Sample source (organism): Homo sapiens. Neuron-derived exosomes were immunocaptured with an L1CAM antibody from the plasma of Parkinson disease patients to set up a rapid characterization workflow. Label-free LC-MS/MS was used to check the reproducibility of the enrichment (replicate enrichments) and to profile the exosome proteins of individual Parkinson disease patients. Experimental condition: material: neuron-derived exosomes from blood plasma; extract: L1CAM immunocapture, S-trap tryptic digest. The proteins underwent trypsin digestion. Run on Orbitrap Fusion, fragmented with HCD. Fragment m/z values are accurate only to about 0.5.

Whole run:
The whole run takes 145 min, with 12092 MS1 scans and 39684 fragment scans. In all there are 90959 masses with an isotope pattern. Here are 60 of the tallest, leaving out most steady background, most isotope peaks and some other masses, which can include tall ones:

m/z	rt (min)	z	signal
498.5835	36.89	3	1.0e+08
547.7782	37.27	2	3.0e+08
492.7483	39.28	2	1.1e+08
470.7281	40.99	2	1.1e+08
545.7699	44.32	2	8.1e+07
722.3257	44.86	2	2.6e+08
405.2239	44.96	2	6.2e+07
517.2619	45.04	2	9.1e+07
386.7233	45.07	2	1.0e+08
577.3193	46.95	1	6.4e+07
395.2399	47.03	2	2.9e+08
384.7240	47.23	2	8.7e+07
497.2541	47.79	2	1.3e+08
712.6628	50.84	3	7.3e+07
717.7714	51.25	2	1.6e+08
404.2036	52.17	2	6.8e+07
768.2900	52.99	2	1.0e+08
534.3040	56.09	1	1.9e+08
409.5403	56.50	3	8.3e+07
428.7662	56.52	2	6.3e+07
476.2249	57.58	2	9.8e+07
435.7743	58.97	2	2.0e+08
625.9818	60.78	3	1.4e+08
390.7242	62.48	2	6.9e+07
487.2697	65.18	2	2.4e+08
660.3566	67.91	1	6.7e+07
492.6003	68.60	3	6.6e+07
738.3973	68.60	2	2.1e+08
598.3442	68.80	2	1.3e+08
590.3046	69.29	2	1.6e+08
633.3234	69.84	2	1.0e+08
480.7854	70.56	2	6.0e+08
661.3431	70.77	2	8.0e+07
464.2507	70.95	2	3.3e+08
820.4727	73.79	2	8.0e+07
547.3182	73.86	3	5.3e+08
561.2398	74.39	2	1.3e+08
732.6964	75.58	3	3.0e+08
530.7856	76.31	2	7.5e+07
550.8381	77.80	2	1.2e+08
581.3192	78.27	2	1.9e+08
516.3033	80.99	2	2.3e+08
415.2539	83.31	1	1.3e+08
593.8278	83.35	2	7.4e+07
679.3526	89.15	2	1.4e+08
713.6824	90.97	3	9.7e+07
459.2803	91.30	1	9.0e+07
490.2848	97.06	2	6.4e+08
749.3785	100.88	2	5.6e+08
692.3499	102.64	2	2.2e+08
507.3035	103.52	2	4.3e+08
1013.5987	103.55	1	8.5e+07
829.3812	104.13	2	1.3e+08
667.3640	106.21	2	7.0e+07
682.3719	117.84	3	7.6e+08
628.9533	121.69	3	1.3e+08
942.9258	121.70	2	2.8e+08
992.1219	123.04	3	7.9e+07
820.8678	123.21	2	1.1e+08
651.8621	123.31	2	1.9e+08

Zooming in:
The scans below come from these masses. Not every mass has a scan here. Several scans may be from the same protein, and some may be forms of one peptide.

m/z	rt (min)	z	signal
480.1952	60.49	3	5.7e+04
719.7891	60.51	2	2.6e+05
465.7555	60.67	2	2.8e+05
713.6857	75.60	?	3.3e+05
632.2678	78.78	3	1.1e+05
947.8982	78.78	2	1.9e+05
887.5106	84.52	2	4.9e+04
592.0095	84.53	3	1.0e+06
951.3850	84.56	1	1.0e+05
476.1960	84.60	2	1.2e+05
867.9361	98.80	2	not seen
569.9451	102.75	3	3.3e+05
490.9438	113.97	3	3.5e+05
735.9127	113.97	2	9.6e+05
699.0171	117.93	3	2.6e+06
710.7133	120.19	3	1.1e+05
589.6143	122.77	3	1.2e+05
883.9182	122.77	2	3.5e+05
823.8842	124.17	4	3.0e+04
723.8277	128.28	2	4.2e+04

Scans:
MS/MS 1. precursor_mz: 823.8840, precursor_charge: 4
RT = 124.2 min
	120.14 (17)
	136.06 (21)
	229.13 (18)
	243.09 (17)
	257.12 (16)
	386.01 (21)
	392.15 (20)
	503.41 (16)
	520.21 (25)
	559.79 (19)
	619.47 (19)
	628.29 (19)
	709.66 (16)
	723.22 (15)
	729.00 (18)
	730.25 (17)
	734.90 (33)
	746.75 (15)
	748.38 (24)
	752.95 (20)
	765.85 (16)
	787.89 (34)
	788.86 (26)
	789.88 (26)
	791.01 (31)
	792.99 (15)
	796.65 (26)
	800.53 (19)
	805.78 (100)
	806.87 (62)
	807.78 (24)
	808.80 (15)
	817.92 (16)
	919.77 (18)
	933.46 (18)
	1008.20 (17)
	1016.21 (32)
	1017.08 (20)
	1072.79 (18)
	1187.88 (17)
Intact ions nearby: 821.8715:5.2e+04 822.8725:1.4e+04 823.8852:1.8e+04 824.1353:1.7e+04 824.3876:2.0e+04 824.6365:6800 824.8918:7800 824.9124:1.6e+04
Best match: (fo)-DIENQYETQITQIEHEVSSSGQEVQSSAK (long shot, 35%)
Source protein: Keratin, type I cytoskeletal 9 (KRT9, P35527) (or a close relative), a common contaminant, if the peptide is right
Assigned peaks:
* 1016.21 = y(19)^2
* 520.21 = y(5)
* 748.38 = y(7)
* 136.06 = imm. Y
* 386.01 = b(3)
* 392.15 = y(4)
* 619.47 = y(6)
* 628.29 = b(5)
* 933.46 = y(9)
* 1072.79 = y(20)^2
* 229.13 = a(2)
* 257.12 = b(2)

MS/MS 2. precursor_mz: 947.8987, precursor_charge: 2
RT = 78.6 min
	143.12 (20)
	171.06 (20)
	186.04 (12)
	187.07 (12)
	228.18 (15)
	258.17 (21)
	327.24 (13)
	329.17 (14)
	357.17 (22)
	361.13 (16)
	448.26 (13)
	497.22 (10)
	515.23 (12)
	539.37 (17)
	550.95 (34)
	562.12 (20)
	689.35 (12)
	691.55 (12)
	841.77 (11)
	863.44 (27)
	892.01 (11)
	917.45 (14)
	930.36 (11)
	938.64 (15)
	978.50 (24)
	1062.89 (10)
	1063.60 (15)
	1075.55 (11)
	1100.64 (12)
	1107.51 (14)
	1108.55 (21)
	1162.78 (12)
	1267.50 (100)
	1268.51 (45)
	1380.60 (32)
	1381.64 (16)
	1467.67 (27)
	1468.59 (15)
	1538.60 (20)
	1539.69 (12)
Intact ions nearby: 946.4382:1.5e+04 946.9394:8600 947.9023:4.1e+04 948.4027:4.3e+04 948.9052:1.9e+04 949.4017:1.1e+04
Best match: AVGEASIC(cam)EDDWNSGER (near certain, 99%)
Source protein: Immunoglobulin heavy constant mu (IGHM, P01871)
Assigned peaks:
* 1267.50 = y(10)
* 1268.51 = y(10) 13C
* 1380.60 = y(11)
* 863.44 = y(7)
* 1467.67 = y(12)
* 978.50 = y(8)
* 357.17 = b(4)
* 171.06 = b(2)
* 1538.60 = y(13)
* 143.12 = a(2)
* 361.13 = y(3)
* 1381.64 = y(11) 13C
* 1468.59 = y(12) 13C
* 228.18 = b(3)
* 917.45 = b(9)
* 1107.51 = y(9)
* 329.17 = a(4)
* 448.26 = y(4)
* 1539.69 = y(13) 13C
* 515.23 = b(6)
* 497.22 = b(6)-H2O

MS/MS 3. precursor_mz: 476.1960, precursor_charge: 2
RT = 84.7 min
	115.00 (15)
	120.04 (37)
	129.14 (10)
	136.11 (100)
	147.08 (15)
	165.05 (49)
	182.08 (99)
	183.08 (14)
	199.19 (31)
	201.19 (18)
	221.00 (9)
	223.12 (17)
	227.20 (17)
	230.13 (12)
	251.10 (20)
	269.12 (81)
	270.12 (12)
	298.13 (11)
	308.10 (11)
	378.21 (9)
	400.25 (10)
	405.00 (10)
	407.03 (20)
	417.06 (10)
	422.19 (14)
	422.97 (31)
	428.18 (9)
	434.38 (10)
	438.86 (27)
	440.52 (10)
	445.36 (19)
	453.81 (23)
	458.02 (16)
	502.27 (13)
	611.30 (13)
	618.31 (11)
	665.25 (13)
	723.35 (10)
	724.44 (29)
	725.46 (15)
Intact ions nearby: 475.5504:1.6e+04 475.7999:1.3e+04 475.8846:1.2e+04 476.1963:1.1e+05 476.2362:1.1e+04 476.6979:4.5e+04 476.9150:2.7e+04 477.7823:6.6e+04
Best match: GGGGSFGYSY (very likely, 90%)
Source protein: Keratin, type I cytoskeletal 9 (KRT9, P35527) (or a close relative), a common contaminant
Assigned peaks:
* 136.11 = imm. Y
* 182.08 = y(1)
* 269.12 = y(2)
* 120.04 = imm. F
* 251.10 = y(2)-H2O
* 201.19 = a(4)
* 115.00 = b(2)
* 502.27 = b(7)-H2O
* 665.25 = b(8)-H2O
* 298.13 = b(5)-H2O
* 723.35 = y(6)

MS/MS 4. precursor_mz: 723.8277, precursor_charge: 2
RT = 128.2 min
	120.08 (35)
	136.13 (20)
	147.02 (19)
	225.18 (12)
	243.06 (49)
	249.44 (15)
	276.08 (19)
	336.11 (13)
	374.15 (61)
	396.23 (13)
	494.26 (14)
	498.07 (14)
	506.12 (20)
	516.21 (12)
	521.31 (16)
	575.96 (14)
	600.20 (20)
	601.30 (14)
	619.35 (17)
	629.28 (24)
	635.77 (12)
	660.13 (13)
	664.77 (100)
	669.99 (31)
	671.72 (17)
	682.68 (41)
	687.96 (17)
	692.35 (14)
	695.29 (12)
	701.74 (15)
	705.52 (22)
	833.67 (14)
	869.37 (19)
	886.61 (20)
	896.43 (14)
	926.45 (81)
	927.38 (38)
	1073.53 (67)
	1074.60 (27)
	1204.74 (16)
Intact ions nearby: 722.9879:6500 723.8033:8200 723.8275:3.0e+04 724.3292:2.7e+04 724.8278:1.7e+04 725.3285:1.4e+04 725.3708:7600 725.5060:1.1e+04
Best match: (fo)-TLMFGSYLDDEK (very likely, 90%)
Source protein: Alpha-1-acid glycoprotein 2 (ORM2, P19652)
Assigned peaks:
* 926.45 = y(8)
* 1073.53 = y(9)
* 374.15 = b(3)
* 243.06 = b(2)
* 927.38 = y(8) 13C
* 120.08 = imm. F
* 1074.60 = y(9) 13C
* 136.13 = imm. Y
* 506.12 = y(4)
* 147.02 = y(1)
* 869.37 = y(7)
* 276.08 = y(2)
* 619.35 = y(5)
* 521.31 = b(4)
* 1204.74 = y(10)
* 225.18 = b(2)-H2O

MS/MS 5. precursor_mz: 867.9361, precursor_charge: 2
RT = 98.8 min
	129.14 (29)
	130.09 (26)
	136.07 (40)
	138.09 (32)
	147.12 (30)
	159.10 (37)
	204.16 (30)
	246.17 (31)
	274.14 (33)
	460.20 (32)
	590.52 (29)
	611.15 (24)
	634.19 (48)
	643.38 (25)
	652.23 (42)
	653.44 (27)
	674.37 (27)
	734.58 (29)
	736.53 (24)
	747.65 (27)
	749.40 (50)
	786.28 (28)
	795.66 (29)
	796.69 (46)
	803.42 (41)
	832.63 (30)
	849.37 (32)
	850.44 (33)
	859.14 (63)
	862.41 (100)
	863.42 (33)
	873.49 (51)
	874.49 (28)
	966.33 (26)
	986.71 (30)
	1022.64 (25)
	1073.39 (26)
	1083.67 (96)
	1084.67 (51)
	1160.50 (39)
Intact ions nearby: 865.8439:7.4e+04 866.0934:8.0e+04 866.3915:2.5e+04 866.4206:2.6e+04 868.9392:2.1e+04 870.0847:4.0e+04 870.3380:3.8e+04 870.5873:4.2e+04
Best match: (fo)-GVGWSHPLPQC(cam)EIVK (very likely, 85%)
Source protein: C4b-binding protein alpha chain (C4BPA, P04003)
Assigned peaks:
* 862.41 = b(8)
* 1083.67 = y(9)
* 859.14 = prec-H2O^2
* 1084.67 = y(9) 13C
* 873.49 = y(7)
* 749.40 = b(7)
* 652.23 = b(6)
* 159.10 = imm. W
* 863.42 = b(8) 13C
* 246.17 = y(2)
* 986.71 = y(8)
* 147.12 = y(1)
* 129.14 = y(1)-H2O
* 874.49 = y(7) 13C
* 747.65 = y(12)^2
* 736.53 = b(13)-H2O^2
* 611.15 = y(10)^2

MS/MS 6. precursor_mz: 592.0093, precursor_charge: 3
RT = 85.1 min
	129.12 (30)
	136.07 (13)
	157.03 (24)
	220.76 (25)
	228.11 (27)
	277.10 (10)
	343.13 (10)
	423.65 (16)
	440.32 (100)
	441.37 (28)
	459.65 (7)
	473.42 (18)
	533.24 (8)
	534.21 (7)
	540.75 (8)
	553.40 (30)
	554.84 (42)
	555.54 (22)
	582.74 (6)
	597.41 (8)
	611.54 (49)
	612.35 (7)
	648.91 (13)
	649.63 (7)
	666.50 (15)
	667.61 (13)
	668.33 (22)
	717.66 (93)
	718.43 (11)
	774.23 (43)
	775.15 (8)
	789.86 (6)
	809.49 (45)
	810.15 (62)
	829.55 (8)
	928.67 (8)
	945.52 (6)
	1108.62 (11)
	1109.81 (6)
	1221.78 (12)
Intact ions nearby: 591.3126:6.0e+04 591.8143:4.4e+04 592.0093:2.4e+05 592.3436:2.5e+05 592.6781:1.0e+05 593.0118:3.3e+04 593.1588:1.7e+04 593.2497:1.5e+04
Best match: GVALHRPDVYLLPPAR (near certain, 99%)
Source protein: Immunoglobulin heavy constant mu (IGHM, P01871) (or a close relative)
Assigned peaks:
* 440.32 = y(4)
* 717.66 = y(12)^2
* 611.54 = b(11)^2
* 809.49 = y(14)^2
* 774.23 = y(13)^2
* 554.84 = b(10)^2
* 129.12 = a(2)
* 553.40 = y(5)
* 441.37 = y(4) 13C
* 228.11 = b(3)
* 220.76 = y(4)^2
* 157.03 = b(2) or y(1)-H2O
* 668.33 = b(12)^2
* 473.42 = b(9)^2
* 423.65 = b(8)^2
* 666.50 = y(6)
* 648.91 = y(11)^2
* 136.07 = imm. Y
* 1221.78 = b(11)
* 1108.62 = b(10)
* 343.13 = y(3)
* 829.55 = y(7)
* 928.67 = y(8)
* 1109.81 = b(10) 13C
* 945.52 = b(9)

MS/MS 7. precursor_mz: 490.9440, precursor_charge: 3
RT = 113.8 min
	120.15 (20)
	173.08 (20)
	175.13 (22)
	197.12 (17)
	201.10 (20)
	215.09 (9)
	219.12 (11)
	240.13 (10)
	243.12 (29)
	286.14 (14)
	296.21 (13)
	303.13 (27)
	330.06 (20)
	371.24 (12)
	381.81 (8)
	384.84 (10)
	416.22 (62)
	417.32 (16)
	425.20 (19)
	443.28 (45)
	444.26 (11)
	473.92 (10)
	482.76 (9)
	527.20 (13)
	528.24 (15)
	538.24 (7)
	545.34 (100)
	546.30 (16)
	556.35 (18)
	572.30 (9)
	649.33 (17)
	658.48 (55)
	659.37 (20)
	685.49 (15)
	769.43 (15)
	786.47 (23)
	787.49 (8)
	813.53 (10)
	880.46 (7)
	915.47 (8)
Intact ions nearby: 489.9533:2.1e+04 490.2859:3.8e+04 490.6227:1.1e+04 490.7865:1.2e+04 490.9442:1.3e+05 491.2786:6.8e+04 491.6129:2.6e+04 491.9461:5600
Best match: LSLEIEQLELQR (near certain, 99%)
Source protein: C4b-binding protein alpha chain (C4BPA, P04003)
Assigned peaks:
* 545.34 = y(4)
* 416.22 = y(3)
* 658.48 = y(5)
* 443.28 = b(4)
* 303.13 = y(2)
* 786.47 = y(6)
* 175.13 = y(1)
* 659.37 = y(5) 13C
* 173.08 = a(2)
* 201.10 = b(2)
* 425.20 = b(4)-H2O
* 556.35 = b(5)
* 417.32 = y(3) 13C
* 546.30 = y(4) 13C
* 685.49 = b(6)
* 769.43 = y(6)-NH3
* 528.24 = b(9)^2 or y(4)-NH3
* 286.14 = y(2)-NH3 or a(3)
* 296.21 = b(3)-H2O
* 444.26 = b(4) 13C
* 384.84 = y(6)-H2O^2
* 813.53 = b(7)
* 915.47 = y(7)
* 787.49 = y(6) 13C
* 538.24 = b(5)-H2O

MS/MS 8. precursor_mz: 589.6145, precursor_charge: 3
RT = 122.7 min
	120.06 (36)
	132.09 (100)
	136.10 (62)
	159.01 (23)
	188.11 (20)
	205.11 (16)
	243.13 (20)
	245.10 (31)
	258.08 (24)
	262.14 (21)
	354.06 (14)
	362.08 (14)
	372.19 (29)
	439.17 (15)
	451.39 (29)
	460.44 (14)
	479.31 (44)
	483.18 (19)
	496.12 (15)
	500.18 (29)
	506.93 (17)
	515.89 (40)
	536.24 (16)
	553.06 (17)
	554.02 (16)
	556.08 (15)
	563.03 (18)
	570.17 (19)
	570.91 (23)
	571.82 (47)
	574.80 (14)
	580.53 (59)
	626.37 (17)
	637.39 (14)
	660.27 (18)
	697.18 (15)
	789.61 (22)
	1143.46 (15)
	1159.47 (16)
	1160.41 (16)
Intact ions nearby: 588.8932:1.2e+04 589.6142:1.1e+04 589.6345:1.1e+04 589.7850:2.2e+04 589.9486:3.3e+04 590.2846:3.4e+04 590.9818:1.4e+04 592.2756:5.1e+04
Best match: QEIEC(cam)QNQEYSLLL (very likely, 90%)
Source protein: Keratin, type I cytoskeletal 9 (KRT9, P35527) (or a close relative), a common contaminant
Assigned peaks:
* 132.09 = y(1)
* 136.10 = imm. Y
* 580.53 = b(9)^2
* 515.89 = b(8)^2
* 245.10 = y(2)
* 500.18 = b(4)
* 258.08 = b(2)
* 483.18 = b(4)-NH3
* 660.27 = b(5)
* 506.93 = b(8)-H2O^2
* 1159.47 = b(9)
* 354.06 = b(3)-NH3

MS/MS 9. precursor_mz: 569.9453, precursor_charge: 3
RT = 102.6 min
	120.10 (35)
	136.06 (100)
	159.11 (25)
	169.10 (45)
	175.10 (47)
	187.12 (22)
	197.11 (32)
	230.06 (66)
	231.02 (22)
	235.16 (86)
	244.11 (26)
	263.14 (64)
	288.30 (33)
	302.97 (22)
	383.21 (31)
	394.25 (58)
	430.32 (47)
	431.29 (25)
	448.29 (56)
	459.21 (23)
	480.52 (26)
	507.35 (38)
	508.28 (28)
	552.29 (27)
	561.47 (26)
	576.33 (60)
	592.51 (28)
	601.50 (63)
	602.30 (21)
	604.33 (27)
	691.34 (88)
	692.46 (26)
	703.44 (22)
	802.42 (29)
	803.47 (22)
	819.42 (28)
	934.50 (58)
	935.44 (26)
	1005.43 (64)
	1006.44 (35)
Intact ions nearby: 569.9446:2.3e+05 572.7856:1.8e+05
Best match: YVMLPVADQDQC(cam)IR (near certain, 99%)
Source protein: Haptoglobin (HP, P00738)
Assigned peaks:
* 136.06 = imm. Y
* 691.34 = y(5)
* 235.16 = a(2)
* 1005.43 = y(8)
* 263.14 = b(2)
* 601.50 = y(10)^2
* 576.33 = y(4)
* 394.25 = b(3)
* 934.50 = y(7)
* 448.29 = y(3)
* 430.32 = y(3)-H2O
* 175.10 = y(1)
* 507.35 = b(4)
* 1006.44 = y(8) 13C
* 288.30 = y(2)
* 802.42 = y(6)-NH3
* 819.42 = y(6)
* 592.51 = y(10)-H2O^2
* 604.33 = b(5)
* 935.44 = y(7) 13C
* 692.46 = y(5) 13C
* 703.44 = b(6)

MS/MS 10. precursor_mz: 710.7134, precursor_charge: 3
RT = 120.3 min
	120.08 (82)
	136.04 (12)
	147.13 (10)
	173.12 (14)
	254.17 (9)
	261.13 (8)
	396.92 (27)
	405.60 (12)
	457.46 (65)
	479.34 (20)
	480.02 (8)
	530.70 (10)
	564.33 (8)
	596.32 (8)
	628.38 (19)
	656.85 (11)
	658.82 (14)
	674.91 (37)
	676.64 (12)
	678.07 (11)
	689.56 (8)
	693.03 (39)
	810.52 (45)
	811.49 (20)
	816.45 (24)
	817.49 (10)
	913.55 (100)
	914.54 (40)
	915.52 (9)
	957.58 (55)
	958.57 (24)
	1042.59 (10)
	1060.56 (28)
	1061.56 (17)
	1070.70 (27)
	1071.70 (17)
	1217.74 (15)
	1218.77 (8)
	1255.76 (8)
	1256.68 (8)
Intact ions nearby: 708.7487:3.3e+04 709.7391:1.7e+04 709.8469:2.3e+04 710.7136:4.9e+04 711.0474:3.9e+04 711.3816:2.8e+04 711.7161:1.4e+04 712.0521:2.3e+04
Best match: no peptide assigned

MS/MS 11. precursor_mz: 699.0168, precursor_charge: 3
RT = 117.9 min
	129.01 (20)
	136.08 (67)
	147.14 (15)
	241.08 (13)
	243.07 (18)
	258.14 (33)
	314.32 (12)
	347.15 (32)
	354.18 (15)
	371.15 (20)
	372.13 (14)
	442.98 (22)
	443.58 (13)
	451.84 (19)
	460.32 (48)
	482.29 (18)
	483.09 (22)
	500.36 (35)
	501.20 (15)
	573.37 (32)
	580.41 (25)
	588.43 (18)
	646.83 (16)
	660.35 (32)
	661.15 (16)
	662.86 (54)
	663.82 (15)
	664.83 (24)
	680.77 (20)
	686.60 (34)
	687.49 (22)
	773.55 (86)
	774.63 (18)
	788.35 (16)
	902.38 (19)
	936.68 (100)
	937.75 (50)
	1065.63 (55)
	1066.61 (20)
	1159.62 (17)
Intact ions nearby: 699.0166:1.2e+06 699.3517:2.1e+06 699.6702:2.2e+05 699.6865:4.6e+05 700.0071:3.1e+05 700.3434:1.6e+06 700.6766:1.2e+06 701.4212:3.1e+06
Against scan 8, this peptide measures about 328.21 Da heavier. Recurring here: scan 8's b(2), b(4), b(5), b(9) and b(9)^2. Moved by the same mass: that scan's y(1) to 460.32 (y(4) here), y(2) to 573.37 (y(5) here).
Best match: QEIEC(cam)QNQEYSLLLSIK (near certain, 99%)
Source protein: Keratin, type I cytoskeletal 9 (KRT9, P35527) (or a close relative), a common contaminant
Assigned peaks:
* 936.68 = y(8)
* 773.55 = y(7)
* 136.08 = imm. Y
* 1065.63 = y(9)
* 937.75 = y(8) 13C
* 460.32 = y(4)
* 500.36 = b(4)
* 686.60 = y(6)
* 258.14 = b(2)
* 660.35 = b(5)
* 347.15 = y(3)
* 573.37 = y(5)
* 580.41 = b(9)^2
* 483.09 = b(4)-NH3
* 371.15 = b(3)
* 1066.61 = y(9) 13C
* 129.01 = y(1)-H2O
* 902.38 = b(7)
* 451.84 = b(7)^2
* 482.29 = b(4)-H2O
* 243.07 = y(2)-NH3
* 588.43 = y(10)-H2O^2
* 774.63 = y(7) 13C
* 1159.62 = b(9)
* 788.35 = b(6)
* 661.15 = b(5) 13C
* 501.20 = b(4) 13C
* 147.14 = y(1)
* 354.18 = b(3)-NH3
* 241.08 = b(2)-NH3

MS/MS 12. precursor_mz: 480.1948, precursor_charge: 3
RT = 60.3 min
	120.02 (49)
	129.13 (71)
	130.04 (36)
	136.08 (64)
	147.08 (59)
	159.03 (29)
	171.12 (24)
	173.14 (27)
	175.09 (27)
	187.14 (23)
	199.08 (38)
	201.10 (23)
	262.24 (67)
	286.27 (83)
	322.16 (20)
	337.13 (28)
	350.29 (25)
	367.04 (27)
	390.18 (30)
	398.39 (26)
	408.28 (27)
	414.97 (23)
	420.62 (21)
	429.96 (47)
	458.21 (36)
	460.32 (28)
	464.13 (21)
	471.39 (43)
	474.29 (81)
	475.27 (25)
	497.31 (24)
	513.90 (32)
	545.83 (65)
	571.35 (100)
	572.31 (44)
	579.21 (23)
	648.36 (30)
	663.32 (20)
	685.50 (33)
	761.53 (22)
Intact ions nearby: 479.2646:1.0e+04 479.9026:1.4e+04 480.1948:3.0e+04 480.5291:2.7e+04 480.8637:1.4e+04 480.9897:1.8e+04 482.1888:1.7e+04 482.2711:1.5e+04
Best match: YWNDC(cam)EPPDSR (near certain, 99%)
Source protein: Histidine-rich glycoprotein (HRG, P04196)
Assigned peaks:
* 571.35 = y(5)
* 286.27 = y(5)^2
* 474.29 = y(4)
* 262.24 = y(2)
* 136.08 = imm. Y
* 572.31 = y(5) 13C
* 159.03 = imm. W
* 175.09 = y(1)
* 475.27 = y(4) 13C
* 350.29 = b(2)
* 579.21 = b(4)
* 464.13 = b(3)
* 322.16 = a(2)

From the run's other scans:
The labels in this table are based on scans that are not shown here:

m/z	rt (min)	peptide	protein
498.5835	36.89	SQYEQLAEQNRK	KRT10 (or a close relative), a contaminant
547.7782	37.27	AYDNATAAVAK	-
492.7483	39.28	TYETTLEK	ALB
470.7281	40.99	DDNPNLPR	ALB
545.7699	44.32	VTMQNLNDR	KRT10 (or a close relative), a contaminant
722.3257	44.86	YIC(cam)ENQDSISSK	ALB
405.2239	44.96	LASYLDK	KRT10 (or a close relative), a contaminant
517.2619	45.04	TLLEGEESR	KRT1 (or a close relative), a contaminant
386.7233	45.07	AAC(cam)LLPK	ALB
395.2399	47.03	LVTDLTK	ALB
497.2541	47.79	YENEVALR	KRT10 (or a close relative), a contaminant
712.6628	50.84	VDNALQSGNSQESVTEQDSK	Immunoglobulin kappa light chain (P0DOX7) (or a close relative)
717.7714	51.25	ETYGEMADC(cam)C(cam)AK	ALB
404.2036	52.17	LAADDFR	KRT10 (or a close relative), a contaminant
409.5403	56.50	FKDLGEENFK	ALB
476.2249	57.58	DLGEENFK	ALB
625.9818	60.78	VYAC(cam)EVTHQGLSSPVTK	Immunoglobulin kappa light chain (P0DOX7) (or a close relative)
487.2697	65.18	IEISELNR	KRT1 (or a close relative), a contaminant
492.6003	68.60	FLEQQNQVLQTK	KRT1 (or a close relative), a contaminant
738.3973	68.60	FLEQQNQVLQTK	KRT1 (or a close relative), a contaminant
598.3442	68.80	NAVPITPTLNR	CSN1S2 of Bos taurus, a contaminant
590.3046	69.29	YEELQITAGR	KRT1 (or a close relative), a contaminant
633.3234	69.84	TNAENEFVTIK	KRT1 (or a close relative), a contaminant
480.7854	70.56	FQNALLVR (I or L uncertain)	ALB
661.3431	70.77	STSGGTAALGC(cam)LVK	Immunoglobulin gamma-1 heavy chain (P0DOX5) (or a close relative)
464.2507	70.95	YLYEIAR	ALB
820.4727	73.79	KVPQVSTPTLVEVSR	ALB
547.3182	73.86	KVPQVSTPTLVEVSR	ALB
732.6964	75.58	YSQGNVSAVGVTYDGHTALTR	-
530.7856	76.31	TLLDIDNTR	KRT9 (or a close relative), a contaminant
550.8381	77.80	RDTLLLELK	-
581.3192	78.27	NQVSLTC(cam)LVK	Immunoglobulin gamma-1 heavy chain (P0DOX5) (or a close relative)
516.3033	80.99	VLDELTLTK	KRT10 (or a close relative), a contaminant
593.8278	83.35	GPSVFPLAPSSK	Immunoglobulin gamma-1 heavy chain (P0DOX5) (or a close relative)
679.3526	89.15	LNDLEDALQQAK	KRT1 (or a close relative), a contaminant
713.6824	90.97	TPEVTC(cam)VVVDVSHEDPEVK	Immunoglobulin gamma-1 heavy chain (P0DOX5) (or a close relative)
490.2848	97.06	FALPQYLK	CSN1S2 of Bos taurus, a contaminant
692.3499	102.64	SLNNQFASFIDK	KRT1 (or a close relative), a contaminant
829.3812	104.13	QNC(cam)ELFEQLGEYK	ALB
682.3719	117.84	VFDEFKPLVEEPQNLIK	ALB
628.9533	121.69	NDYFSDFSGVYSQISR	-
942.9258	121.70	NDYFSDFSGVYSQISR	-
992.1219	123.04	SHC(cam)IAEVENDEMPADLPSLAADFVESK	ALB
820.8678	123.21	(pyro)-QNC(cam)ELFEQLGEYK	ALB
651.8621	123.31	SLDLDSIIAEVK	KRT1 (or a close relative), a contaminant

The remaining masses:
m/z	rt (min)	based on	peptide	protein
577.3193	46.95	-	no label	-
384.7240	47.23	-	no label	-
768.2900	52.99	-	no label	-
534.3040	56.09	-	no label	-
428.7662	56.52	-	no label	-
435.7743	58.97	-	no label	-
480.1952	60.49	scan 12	YWNDC(cam)EPPDSR	HRG
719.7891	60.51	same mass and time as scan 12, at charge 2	YWNDC(cam)EPPDSR	HRG
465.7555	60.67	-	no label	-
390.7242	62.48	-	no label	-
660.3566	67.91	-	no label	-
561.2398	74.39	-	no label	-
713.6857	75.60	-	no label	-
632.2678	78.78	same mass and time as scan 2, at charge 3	AVGEASIC(cam)EDDWNSGER	IGHM
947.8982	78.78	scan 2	AVGEASIC(cam)EDDWNSGER	IGHM
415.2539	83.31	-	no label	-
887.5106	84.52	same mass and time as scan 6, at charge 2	GVALHRPDVYLLPPAR	IGHM (or a close relative)
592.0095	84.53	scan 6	GVALHRPDVYLLPPAR	IGHM (or a close relative)
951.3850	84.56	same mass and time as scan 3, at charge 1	GGGGSFGYSY	KRT9 (or a close relative), a contaminant
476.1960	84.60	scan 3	GGGGSFGYSY	KRT9 (or a close relative), a contaminant
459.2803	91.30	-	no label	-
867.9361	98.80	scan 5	(fo)-GVGWSHPLPQC(cam)EIVK	C4BPA
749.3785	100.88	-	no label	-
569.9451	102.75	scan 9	YVMLPVADQDQC(cam)IR	HP
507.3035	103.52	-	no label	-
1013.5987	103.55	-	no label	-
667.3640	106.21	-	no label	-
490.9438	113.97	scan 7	LSLEIEQLELQR	C4BPA
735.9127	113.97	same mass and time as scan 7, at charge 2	LSLEIEQLELQR	C4BPA
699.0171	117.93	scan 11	QEIEC(cam)QNQEYSLLLSIK	KRT9 (or a close relative), a contaminant
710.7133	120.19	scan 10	no label	-
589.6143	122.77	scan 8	QEIEC(cam)QNQEYSLLL	KRT9 (or a close relative), a contaminant
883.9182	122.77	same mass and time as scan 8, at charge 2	QEIEC(cam)QNQEYSLLL	KRT9 (or a close relative), a contaminant
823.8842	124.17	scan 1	(fo)-DIENQYETQITQIEHEVSSSGQEVQSSAK (only a guess)	KRT9 (or a close relative), a contaminant, if the peptide is right
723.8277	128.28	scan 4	(fo)-TLMFGSYLDDEK	ORM2

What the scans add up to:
- Scans 2 and 6: 2 peptides of Immunoglobulin heavy constant mu (IGHM, P01871). These scans cover residues 284-300 and 323-338 of its 474 residues. 1 of the peptides could also come from a close relative.
- Scans 3, 8 and 11: 3 peptides of Keratin, type I cytoskeletal 9 (KRT9, P35527), a common contaminant. These scans cover residues 64-73 and 428-444 of its 623 residues. Scan 1 may belong here too.
- Scans 5 and 7: 2 peptides of C4b-binding protein alpha chain (C4BPA, P04003). These scans cover residues 160-174 and 574-585 of its 597 residues.